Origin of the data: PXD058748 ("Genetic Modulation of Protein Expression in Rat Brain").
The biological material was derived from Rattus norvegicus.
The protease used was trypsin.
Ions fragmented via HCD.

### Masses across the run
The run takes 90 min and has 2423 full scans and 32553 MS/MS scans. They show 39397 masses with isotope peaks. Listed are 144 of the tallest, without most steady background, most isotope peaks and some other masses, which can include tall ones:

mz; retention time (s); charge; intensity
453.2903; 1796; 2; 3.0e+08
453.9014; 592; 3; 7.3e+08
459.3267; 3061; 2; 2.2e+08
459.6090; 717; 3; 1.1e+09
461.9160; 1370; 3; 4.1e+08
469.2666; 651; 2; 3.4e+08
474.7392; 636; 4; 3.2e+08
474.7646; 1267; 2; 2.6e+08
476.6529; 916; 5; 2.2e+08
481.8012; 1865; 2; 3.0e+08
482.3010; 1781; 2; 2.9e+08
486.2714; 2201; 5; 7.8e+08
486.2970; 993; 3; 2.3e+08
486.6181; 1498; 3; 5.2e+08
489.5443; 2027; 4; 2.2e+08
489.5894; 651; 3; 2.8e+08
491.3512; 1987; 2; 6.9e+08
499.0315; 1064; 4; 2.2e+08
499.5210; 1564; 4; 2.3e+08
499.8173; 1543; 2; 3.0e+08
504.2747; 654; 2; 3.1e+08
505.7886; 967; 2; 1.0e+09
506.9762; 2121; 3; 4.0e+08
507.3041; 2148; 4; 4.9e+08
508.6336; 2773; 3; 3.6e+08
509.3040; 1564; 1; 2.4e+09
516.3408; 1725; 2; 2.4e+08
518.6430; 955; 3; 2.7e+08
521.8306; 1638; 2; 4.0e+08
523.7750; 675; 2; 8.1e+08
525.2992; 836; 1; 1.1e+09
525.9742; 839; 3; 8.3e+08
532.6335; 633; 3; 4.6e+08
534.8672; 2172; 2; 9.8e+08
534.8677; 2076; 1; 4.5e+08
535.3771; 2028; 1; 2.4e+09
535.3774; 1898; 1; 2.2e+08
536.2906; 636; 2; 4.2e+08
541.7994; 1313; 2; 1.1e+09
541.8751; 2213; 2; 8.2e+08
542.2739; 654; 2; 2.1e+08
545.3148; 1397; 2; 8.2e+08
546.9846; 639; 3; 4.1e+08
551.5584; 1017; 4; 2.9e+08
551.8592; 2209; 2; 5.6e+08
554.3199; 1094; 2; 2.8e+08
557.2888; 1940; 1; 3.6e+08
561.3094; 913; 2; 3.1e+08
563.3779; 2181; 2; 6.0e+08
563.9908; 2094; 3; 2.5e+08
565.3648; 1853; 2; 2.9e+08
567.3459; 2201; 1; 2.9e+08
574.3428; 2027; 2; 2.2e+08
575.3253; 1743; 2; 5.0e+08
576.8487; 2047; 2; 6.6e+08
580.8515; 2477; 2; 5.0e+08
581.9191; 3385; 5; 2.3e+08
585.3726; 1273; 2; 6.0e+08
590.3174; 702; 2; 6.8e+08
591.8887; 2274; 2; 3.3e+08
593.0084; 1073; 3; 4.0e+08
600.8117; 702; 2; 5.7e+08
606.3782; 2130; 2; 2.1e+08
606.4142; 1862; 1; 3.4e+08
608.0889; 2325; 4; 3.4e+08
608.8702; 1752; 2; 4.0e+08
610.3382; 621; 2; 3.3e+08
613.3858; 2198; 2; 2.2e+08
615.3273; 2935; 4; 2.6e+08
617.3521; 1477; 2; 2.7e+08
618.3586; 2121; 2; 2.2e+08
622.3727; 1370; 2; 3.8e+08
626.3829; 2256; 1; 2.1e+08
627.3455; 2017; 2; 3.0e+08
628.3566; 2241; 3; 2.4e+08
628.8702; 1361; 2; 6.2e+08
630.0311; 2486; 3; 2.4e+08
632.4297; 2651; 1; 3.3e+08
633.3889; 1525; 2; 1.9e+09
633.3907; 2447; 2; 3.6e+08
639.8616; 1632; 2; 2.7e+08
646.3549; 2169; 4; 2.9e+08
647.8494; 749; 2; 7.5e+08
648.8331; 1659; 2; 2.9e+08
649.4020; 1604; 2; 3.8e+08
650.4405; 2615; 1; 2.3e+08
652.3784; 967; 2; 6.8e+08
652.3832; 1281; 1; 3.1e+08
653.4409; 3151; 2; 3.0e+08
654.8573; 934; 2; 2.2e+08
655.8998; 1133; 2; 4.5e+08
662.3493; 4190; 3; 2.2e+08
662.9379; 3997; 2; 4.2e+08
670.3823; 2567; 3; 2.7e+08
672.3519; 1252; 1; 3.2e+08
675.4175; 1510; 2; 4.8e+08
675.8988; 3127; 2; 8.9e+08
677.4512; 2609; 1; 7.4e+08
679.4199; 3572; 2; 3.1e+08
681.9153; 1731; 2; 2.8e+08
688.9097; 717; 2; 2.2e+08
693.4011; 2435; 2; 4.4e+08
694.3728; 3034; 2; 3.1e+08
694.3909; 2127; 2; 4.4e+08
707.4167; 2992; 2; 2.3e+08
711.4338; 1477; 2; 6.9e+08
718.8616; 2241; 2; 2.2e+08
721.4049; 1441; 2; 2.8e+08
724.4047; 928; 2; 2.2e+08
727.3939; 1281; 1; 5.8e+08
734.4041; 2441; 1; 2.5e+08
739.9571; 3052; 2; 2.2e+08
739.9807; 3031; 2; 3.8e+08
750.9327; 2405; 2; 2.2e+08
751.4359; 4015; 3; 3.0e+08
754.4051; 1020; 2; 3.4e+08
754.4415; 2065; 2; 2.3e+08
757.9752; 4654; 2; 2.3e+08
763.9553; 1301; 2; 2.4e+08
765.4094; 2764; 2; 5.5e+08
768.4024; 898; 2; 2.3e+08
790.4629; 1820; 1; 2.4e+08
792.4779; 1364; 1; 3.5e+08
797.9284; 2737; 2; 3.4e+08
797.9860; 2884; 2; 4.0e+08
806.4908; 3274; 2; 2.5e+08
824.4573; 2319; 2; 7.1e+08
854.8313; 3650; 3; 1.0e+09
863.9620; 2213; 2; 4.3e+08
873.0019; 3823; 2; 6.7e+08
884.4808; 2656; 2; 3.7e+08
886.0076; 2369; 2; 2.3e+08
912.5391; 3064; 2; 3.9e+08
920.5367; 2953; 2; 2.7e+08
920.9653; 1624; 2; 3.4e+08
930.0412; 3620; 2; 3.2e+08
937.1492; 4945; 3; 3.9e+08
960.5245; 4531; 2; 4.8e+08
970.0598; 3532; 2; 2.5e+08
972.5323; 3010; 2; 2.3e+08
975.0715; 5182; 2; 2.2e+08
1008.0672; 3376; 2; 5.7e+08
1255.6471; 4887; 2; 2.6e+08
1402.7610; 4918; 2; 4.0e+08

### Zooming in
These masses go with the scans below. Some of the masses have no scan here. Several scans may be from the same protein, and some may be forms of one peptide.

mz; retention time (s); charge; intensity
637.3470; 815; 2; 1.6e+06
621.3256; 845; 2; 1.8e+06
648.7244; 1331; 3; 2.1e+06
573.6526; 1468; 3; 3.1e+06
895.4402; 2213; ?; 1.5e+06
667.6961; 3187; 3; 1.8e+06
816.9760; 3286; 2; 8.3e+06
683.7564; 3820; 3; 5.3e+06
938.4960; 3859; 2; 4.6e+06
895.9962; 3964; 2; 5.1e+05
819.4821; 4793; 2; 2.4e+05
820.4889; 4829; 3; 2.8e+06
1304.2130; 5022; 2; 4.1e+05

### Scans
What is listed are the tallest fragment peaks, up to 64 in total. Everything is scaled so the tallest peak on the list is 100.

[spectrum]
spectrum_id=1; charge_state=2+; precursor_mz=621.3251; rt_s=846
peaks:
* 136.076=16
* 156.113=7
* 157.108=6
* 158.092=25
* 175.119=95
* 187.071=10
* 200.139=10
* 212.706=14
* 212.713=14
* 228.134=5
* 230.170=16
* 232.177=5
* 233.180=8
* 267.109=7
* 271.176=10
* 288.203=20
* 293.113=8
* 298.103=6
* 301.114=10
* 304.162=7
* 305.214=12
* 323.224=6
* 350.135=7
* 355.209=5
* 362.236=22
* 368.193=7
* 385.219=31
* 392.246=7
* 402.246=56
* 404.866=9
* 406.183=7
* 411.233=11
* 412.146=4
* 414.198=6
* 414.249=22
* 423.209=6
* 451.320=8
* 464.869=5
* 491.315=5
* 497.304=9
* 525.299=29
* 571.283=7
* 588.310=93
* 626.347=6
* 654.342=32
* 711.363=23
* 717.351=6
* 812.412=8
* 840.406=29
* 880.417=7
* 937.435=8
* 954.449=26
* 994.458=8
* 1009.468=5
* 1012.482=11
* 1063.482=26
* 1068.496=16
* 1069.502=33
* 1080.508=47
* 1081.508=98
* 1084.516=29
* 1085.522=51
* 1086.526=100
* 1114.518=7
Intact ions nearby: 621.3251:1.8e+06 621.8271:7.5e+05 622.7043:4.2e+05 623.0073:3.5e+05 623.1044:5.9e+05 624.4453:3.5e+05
Match: [+304.2071]-GYEGENLR
Match probability: 99%
Source protein: Diacylglycerol kinase alpha (Dgka, P51556)
Labelled peaks:
immonium Y 136.076
y1-H2O 157.108
y1-NH3 158.092
y1 175.119
int(EG) 187.071
int(NL-CO) 200.139
int(NL) 228.134
y2-NH3 271.176
y2 288.203
int(YE) 293.113
int(GEN) 301.114
tag ion 305.214
int(YEG) 350.135
b1 362.236
y3-NH3 385.219
y3 402.246
int(GENL) 414.198
a2 497.304
b2 525.299
y5-NH3 571.283
y5 588.310
a3 626.347
b3 654.342
b4 711.363
y6 717.351
a5 812.412
b5 840.406
y7 880.417
b6 954.449

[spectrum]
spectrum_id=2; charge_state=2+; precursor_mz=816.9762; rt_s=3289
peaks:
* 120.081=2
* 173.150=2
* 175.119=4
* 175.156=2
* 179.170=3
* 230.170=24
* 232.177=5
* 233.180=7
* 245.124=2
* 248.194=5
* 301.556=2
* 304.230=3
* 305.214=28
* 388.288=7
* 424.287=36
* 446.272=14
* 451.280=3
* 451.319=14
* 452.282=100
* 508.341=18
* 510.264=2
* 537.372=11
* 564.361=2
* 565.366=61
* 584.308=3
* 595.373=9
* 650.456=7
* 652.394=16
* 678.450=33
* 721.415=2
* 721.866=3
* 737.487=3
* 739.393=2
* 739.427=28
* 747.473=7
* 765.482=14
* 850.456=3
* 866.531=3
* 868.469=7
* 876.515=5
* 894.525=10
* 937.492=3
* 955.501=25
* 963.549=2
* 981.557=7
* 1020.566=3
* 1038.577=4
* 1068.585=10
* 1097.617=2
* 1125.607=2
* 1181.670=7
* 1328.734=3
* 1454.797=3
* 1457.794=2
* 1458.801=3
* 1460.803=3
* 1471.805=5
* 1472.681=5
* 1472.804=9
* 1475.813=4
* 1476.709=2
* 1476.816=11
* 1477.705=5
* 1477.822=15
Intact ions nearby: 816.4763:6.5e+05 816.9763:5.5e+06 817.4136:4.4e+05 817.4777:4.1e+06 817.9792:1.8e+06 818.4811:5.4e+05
Match: [+304.2071]-FLLSESGSGK[+304.2071]
Match probability: 99%
Source protein: a variant or close relative of Hexokinase-1 (Hk1, P05708)
Labelled peaks:
immonium F 120.081
tag ion 305.214
a1 424.287
y1 451.319
b1 452.282
y2 508.341
a2 537.372
b2 565.366
y3 595.373
a3 650.456
y4 652.394
b3 678.450
y5-H2O 721.415
a4 737.487
y5 739.427
b4-H2O 747.473
b4 765.482
y6-H2O 850.456
a5 866.531
y6 868.469
b5-H2O 876.515
b5 894.525
y7-H2O 937.492
y7 955.501
b6-H2O 963.549
b6 981.557
b7-H2O 1020.566
b7 1038.577
y8 1068.585
a8 1097.617
b8 1125.607
y9 1181.670

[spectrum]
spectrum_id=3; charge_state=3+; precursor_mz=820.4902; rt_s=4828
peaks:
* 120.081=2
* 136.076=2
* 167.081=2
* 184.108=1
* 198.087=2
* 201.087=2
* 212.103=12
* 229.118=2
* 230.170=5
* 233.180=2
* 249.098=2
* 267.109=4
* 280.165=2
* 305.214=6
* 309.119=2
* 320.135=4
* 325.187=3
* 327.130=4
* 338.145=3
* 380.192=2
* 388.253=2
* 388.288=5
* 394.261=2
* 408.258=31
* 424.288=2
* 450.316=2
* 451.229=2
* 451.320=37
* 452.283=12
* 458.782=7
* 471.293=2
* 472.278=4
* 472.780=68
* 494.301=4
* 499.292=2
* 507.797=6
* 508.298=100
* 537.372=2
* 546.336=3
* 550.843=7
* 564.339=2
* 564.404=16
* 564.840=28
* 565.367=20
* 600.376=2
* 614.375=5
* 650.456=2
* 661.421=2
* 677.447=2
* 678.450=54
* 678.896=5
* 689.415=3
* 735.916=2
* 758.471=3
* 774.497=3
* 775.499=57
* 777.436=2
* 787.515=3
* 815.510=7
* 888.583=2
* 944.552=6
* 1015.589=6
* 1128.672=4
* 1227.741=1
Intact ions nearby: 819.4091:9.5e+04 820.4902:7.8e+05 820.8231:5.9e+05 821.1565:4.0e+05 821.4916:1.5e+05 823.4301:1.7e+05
Match: [+304.2071]-FILHEALVENTIPNIK[+304.2071]
Match probability: 99%
Source protein: Opioid growth factor receptor-like protein 1 (Ogfrl1, Q4KLH3)
Labelled peaks:
immonium F 120.081
int(PN-CO) 184.108
int(EA) 201.087
int(PN) 212.103
int(VE) 229.118
int(HE-H2O) 249.098
int(HE) 267.109
tag ion 305.214
int(HEA-H2O) 320.135
int(IPN) 325.187
int(HEA) 338.145
int(LHE) 380.192
y4++ 388.253
b4++ 408.258
a1 424.288
int(LHEA) 451.229
y1 451.320
b1 452.283
b5++ 472.780
b6-H2O++ 499.292
b6++ 508.298
a2 537.372
y2 564.404
b7++ 564.840
b2 565.367
b8++ 614.375
a3 650.456
y3-NH3 661.421
b3 678.450
b9++ 678.896
b10++ 735.916
y4 775.499
b11-H2O++ 777.436
a4 787.515
b4 815.510
y5 888.583
b5 944.552
b6 1015.589
b7 1128.672
b8 1227.741

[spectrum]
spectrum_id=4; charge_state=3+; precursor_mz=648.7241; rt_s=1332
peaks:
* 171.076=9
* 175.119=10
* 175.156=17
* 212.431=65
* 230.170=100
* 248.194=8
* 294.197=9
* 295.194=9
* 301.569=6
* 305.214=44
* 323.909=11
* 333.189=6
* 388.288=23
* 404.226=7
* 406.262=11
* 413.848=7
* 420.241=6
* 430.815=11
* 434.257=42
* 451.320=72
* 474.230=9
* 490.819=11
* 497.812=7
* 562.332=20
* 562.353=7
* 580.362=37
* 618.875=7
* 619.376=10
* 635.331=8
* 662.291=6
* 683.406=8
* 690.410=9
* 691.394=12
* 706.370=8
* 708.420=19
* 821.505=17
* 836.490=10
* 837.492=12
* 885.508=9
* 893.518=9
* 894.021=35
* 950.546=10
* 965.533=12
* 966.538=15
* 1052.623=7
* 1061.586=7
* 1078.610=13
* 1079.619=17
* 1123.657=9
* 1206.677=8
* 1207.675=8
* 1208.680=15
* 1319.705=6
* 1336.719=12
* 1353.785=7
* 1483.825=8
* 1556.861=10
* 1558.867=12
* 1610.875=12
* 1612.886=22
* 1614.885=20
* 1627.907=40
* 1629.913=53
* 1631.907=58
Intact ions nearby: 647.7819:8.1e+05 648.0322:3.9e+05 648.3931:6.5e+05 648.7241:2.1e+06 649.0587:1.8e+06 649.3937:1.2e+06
Match: [+304.2071]-EK[+304.2071]QELQEK[+304.2071]
Match probability: 99%
Source protein: Unconventional myosin-XVIIIa (Myo18a, D3ZFD0)
Labelled peaks:
tag ion 305.214
a1 406.262
b1 434.257
y1 451.320
b3++ 497.812
b4++ 562.332
y2-H2O 562.353
y2 580.362
b5++ 618.875
b5++ 13C 619.376
y3-H2O 690.410
y3-NH3 691.394
y3 708.420
y4 821.505
y5 950.546
y6-NH3 1061.586
y6 1078.610
y6 13C 1079.619
b4 1123.657

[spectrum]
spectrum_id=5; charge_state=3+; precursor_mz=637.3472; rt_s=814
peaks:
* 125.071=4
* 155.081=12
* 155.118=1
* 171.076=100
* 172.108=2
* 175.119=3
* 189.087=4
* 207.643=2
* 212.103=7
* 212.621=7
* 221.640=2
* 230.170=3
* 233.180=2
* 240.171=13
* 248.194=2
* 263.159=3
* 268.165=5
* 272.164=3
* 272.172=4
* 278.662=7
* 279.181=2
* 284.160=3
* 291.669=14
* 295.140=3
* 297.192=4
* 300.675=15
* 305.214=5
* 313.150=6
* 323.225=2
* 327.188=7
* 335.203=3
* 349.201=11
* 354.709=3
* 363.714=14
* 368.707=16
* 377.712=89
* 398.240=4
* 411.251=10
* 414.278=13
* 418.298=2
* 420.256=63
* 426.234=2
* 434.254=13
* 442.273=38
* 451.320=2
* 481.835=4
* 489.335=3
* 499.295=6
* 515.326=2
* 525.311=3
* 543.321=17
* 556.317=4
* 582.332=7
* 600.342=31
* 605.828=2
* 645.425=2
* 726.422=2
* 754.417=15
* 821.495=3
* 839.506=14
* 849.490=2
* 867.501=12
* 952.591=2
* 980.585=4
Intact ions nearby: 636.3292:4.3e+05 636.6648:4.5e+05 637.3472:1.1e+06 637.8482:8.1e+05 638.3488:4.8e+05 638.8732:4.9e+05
Match: unassigned

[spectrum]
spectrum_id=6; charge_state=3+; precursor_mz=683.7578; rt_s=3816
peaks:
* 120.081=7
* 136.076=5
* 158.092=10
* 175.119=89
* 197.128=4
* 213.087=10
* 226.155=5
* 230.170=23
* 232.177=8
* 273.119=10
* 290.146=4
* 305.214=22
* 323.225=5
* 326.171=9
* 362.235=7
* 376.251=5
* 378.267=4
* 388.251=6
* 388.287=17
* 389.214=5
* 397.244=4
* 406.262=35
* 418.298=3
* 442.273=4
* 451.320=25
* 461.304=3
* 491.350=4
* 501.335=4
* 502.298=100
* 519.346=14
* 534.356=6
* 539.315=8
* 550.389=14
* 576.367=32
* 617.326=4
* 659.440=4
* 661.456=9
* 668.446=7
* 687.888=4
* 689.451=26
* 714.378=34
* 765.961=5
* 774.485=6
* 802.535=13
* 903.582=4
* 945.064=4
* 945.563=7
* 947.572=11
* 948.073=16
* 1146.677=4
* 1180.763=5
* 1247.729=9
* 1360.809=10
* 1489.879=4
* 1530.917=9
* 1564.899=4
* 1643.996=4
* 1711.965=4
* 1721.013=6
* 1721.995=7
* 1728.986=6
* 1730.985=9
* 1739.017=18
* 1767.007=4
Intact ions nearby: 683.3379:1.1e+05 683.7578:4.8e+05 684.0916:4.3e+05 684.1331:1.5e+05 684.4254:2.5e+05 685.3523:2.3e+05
Match: [+304.2071]-TIGILTK[+304.2071]PDLVDR
Match probability: 99%
Source protein: Interferon-induced GTP-binding protein Mx2 (Mx2, P18589) (or a close relative)
Labelled peaks:
y1-NH3 158.092
y1 175.119
int(PD) 213.087
y2-NH3 273.119
y2 290.146
tag ion 305.214
int(PDL) 326.171
a1 378.267
y3 389.214
b1 406.262
a2 491.350
b2-H2O 501.335
y4 502.298
b2 519.346
int(TK[+304.2071]) 534.356
b3 576.367
y5 617.326
b7-H2O++ 659.440
a4 661.456
b7++ 668.446
b4 689.451
y6 714.378
y11++ 765.961
b9++ 774.485
b5 802.535
b6 903.582
y7 1146.677
y8 1247.729
y9 1360.809
y11 1530.917
y12 1643.996

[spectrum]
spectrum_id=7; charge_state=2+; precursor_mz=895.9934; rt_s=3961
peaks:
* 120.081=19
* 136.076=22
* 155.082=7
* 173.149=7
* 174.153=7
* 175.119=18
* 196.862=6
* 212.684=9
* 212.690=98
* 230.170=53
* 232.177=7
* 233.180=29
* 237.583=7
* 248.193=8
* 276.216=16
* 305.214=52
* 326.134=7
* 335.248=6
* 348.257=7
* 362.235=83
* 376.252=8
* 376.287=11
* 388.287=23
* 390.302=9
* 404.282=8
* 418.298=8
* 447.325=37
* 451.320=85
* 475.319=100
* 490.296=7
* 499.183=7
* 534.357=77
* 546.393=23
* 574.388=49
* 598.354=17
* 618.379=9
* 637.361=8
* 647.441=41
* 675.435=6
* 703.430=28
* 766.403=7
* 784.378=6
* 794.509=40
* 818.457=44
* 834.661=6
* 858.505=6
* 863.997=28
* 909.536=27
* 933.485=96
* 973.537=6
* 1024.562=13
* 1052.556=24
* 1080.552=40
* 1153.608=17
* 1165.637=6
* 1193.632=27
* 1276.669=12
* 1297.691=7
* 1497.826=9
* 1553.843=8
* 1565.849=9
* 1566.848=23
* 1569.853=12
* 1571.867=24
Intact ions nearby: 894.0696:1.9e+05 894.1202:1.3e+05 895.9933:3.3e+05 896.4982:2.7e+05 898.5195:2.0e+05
Match: [+304.2071]-GLVEDDFLM[+15.9949]K[+304.2071]
Match probability: 99%
Source protein: SET binding factor 1 (Sbf1, M0RAP5)
Labelled peaks:
immonium F 120.081
tag ion 305.214
b1 362.235
a2 447.325
y1 451.320
b2 475.319
y2-CH4SO 534.357
a3 546.393
b3 574.388
y2 598.354
y3-CH4SO 647.441
a4 675.435
b4 703.430
y4-CH4SO 794.509
b5 818.457
y4 858.505
parent-CH4SO++ 863.997
y5-CH4SO 909.536
b6 933.485
y5 973.537
y6-CH4SO 1024.562
a7 1052.556
b7 1080.552
y7-CH4SO 1153.608
a8 1165.637
b8 1193.632
b9-CH4SO 1276.669

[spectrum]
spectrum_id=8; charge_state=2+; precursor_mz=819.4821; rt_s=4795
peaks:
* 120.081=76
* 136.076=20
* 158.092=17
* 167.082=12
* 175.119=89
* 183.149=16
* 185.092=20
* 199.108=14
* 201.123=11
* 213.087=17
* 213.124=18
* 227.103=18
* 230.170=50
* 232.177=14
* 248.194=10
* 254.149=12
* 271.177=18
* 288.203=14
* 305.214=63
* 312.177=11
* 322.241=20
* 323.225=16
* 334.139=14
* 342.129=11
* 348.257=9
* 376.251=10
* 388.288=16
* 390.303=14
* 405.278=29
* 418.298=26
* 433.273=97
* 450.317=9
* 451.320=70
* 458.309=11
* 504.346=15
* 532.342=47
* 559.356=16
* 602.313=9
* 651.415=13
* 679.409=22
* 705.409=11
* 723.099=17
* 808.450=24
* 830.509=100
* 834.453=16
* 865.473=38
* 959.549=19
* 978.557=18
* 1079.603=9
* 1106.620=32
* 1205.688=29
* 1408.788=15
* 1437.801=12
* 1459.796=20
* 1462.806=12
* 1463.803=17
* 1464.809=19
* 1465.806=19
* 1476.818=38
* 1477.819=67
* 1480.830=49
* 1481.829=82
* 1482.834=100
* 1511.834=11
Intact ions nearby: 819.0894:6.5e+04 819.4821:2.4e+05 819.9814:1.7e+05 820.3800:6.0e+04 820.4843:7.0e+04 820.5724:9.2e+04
Match: [+304.2071]-QVFEGLTTGLLR
Match probability: 99%
Source protein: S-phase cyclin A-associated protein in the ER (Scaper, A0ABK0M1U7)
Labelled peaks:
immonium F 120.081
y1-NH3 158.092
y1 175.119
y2-NH3 271.177
y2 288.203
tag ion 305.214
int(FEG) 334.139
a1 405.278
b1 433.273
y4 458.309
a2 504.346
b2 532.342
y5 559.356
a3 651.415
b3 679.409
b4 808.450
y8 830.509
b5 865.473
y9 959.549
b6 978.557
b7 1079.603
y10 1106.620
y11 1205.688

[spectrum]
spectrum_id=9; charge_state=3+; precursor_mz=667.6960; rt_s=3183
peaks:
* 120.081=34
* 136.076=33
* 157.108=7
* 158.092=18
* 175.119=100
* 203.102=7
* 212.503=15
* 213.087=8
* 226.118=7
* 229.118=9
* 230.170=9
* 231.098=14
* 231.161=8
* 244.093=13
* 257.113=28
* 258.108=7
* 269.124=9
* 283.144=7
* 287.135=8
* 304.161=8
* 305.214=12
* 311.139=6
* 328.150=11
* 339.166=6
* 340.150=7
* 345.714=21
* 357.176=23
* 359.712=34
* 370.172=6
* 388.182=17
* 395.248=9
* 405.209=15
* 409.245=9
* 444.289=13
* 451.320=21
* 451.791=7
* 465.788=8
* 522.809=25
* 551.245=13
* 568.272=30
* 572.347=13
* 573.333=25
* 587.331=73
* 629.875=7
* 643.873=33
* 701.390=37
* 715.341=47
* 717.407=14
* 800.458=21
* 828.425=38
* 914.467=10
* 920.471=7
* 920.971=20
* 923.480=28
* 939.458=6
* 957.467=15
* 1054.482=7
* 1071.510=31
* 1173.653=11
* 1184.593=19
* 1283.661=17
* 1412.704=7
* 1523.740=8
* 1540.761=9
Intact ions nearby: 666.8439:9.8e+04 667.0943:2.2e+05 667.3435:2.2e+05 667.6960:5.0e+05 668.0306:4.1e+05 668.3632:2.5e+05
Match: [+304.2071]-RQEVINELFYTER
Match probability: 99%
Source protein: Rho guanine nucleotide exchange factor 12 (Arhgef12, Q5BMA6)
Labelled peaks:
immonium F 120.081
immonium Y 136.076
y1-H2O 157.108
y1-NH3 158.092
y1 175.119
int(TE-CO) 203.102
int(TE-H2O) 213.087
int(EV) 229.118
int(TE) 231.098
b1++ 231.161
int(NE) 244.093
int(QE) 258.108
int(FY-CO) 283.144
y2-NH3 287.135
y2 304.161
tag ion 305.214
int(FY) 311.139
int(QEV-H2O) 339.166
int(QEV) 357.176
b3++ 359.712
y3-NH3 388.182
y3 405.209
b4++ 409.245
b5++ 465.788
b6++ 522.809
y4-NH3 551.245
y4 568.272
b2-NH3 572.347
b7++ 587.331
b8++ 643.873
b3-NH3 701.390
y5 715.341
b9++ 717.407
b4-NH3 800.458
y6 828.425
y7-H2O 939.458
y7 957.467
y8-NH3 1054.482
y8 1071.510
b7 1173.653
y9 1184.593
y10 1283.661
y11 1412.704
y12-NH3 1523.740
y12 1540.761

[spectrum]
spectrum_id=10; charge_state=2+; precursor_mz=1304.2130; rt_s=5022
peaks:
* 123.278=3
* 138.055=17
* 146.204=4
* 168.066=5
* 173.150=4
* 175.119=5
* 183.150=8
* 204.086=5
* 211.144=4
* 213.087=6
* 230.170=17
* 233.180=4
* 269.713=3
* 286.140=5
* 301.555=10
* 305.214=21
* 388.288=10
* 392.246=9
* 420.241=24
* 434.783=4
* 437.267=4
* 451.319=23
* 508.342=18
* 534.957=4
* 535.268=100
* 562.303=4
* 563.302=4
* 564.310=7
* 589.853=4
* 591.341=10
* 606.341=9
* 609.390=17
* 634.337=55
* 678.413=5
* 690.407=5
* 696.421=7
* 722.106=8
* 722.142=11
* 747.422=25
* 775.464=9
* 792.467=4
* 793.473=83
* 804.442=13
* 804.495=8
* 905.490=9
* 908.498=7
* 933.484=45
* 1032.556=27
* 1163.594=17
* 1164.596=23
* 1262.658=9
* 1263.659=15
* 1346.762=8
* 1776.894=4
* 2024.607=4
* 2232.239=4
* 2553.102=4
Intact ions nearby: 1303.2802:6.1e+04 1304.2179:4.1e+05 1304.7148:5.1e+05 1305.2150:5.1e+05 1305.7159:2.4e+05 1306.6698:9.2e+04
Match: [+304.2071]-DDVIGEVMVPLAGVDPSTGK[+304.2071]
Match probability: 99%
Source protein: Synaptotagmin-11 (Syt11, O08835)
Labelled peaks:
int(PL-CO) 183.150
int(PL) 211.144
int(DP) 213.087
int(GEV) 286.140
tag ion 305.214
a1 392.246
b1 420.241
y1 451.319
y2 508.342
b2 535.268
a3 606.341
y3 609.390
b3 634.337
y4-H2O 678.413
y4 696.421
b4 747.422
y5-H2O 775.464
y5 793.473
b5 804.442
a6 905.490
y6 908.498
b6 933.484
b7 1032.556
b8 1163.594
b8 13C 1164.596
b9 1262.658

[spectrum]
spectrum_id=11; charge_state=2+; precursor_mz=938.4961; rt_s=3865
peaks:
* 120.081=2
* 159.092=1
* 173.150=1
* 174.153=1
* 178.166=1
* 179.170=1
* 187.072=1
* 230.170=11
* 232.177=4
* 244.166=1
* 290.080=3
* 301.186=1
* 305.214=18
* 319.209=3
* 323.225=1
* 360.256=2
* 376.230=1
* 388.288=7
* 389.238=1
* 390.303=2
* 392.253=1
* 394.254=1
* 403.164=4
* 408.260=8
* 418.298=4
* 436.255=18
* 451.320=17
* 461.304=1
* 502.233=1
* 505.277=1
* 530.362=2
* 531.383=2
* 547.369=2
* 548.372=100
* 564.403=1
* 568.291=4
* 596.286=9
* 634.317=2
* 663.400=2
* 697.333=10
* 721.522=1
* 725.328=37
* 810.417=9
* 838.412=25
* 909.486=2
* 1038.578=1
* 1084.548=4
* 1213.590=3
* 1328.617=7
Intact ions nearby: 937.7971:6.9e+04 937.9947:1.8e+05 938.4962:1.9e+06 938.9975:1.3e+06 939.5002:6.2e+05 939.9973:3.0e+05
Match: [+304.2071]-MC[+57.0215]EIVFEDPK[+304.2071]
Match probability: 99%
Source protein: Bifunctional glutamate/proline--tRNA ligase (Eprs1, A0A8I6GJ92)
Labelled peaks:
immonium F 120.081
int(C[+57.0215]E) 290.080
tag ion 305.214
int(C[+57.0215]EI) 403.164
a1 408.260
b1 436.255
y1 451.320
int(C[+57.0215]EIV) 502.233
y2-H2O 530.362
y2 548.372
a2 568.291
b2 596.286
y3 663.400
a3 697.333
b3 725.328
a4 810.417
b4 838.412
y6 1038.578
b6 1084.548
b7 1213.590
b8 1328.617

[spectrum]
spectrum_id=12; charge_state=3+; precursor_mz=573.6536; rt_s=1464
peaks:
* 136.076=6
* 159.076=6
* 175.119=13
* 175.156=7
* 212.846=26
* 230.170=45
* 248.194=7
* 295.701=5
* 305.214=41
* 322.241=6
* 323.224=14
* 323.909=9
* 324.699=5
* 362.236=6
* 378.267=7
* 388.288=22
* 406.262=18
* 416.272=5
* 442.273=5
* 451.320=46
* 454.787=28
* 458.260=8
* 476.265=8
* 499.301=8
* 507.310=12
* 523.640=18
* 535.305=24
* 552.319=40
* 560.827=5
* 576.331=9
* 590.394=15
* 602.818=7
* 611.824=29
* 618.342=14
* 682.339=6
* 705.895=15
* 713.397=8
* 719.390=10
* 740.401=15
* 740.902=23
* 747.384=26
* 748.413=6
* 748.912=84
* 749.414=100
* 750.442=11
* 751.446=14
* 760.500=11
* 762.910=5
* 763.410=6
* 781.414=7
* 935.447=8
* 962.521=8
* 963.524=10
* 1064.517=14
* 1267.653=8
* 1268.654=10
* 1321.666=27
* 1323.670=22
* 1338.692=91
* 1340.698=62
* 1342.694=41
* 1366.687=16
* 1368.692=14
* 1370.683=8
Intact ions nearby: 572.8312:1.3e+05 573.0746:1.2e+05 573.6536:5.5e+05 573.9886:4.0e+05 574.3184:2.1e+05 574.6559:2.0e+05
Match: [+304.2071]-TEM[+15.9949]EMGLRK[+304.2071]
Match probability: 90%
Source protein: Hexokinase-1 (Hk1, P05708)
Labelled peaks:
y2-NH3++ 295.701
tag ion 305.214
a1 378.267
b1 406.262
y1 451.320
y5++ 454.787
a2 507.310
b2 535.305
parent-CH4SO+++ 552.319
y2-NH3 590.394
b3-CH4SO 618.342
b3 682.339
b4-CH4SO 747.384
y4-NH3 760.500
b6-CH4SO 935.447

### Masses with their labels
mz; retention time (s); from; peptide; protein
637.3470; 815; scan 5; unassigned; -
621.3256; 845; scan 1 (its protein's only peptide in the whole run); [+304.2071]-GYEGENLR; Dgka (rests on one peptide)
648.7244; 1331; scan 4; [+304.2071]-EK[+304.2071]QELQEK[+304.2071]; Myo18a
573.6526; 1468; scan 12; [+304.2071]-TEM[+15.9949]EMGLRK[+304.2071]; Hk1
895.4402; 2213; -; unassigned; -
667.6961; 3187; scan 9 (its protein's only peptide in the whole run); [+304.2071]-RQEVINELFYTER; Arhgef12 (rests on one peptide)
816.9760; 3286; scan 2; [+304.2071]-FLLSESGSGK[+304.2071]; a variant or close relative of Hk1
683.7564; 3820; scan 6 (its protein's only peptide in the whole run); [+304.2071]-TIGILTK[+304.2071]PDLVDR; Mx2 (or a close relative) (rests on one peptide)
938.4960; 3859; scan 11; [+304.2071]-MC[+57.0215]EIVFEDPK[+304.2071]; Eprs1
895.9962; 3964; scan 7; [+304.2071]-GLVEDDFLM[+15.9949]K[+304.2071]; Sbf1
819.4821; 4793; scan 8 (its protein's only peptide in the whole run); [+304.2071]-QVFEGLTTGLLR; Scaper (rests on one peptide)
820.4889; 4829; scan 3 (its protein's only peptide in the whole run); [+304.2071]-FILHEALVENTIPNIK[+304.2071]; Ogfrl1 (rests on one peptide)
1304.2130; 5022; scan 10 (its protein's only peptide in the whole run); [+304.2071]-DDVIGEVMVPLAGVDPSTGK[+304.2071]; Syt11 (rests on one peptide)

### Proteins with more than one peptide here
- Scans 2 and 12: 2 peptides of Hexokinase-1 (Hk1, P05708) or of its close relatives.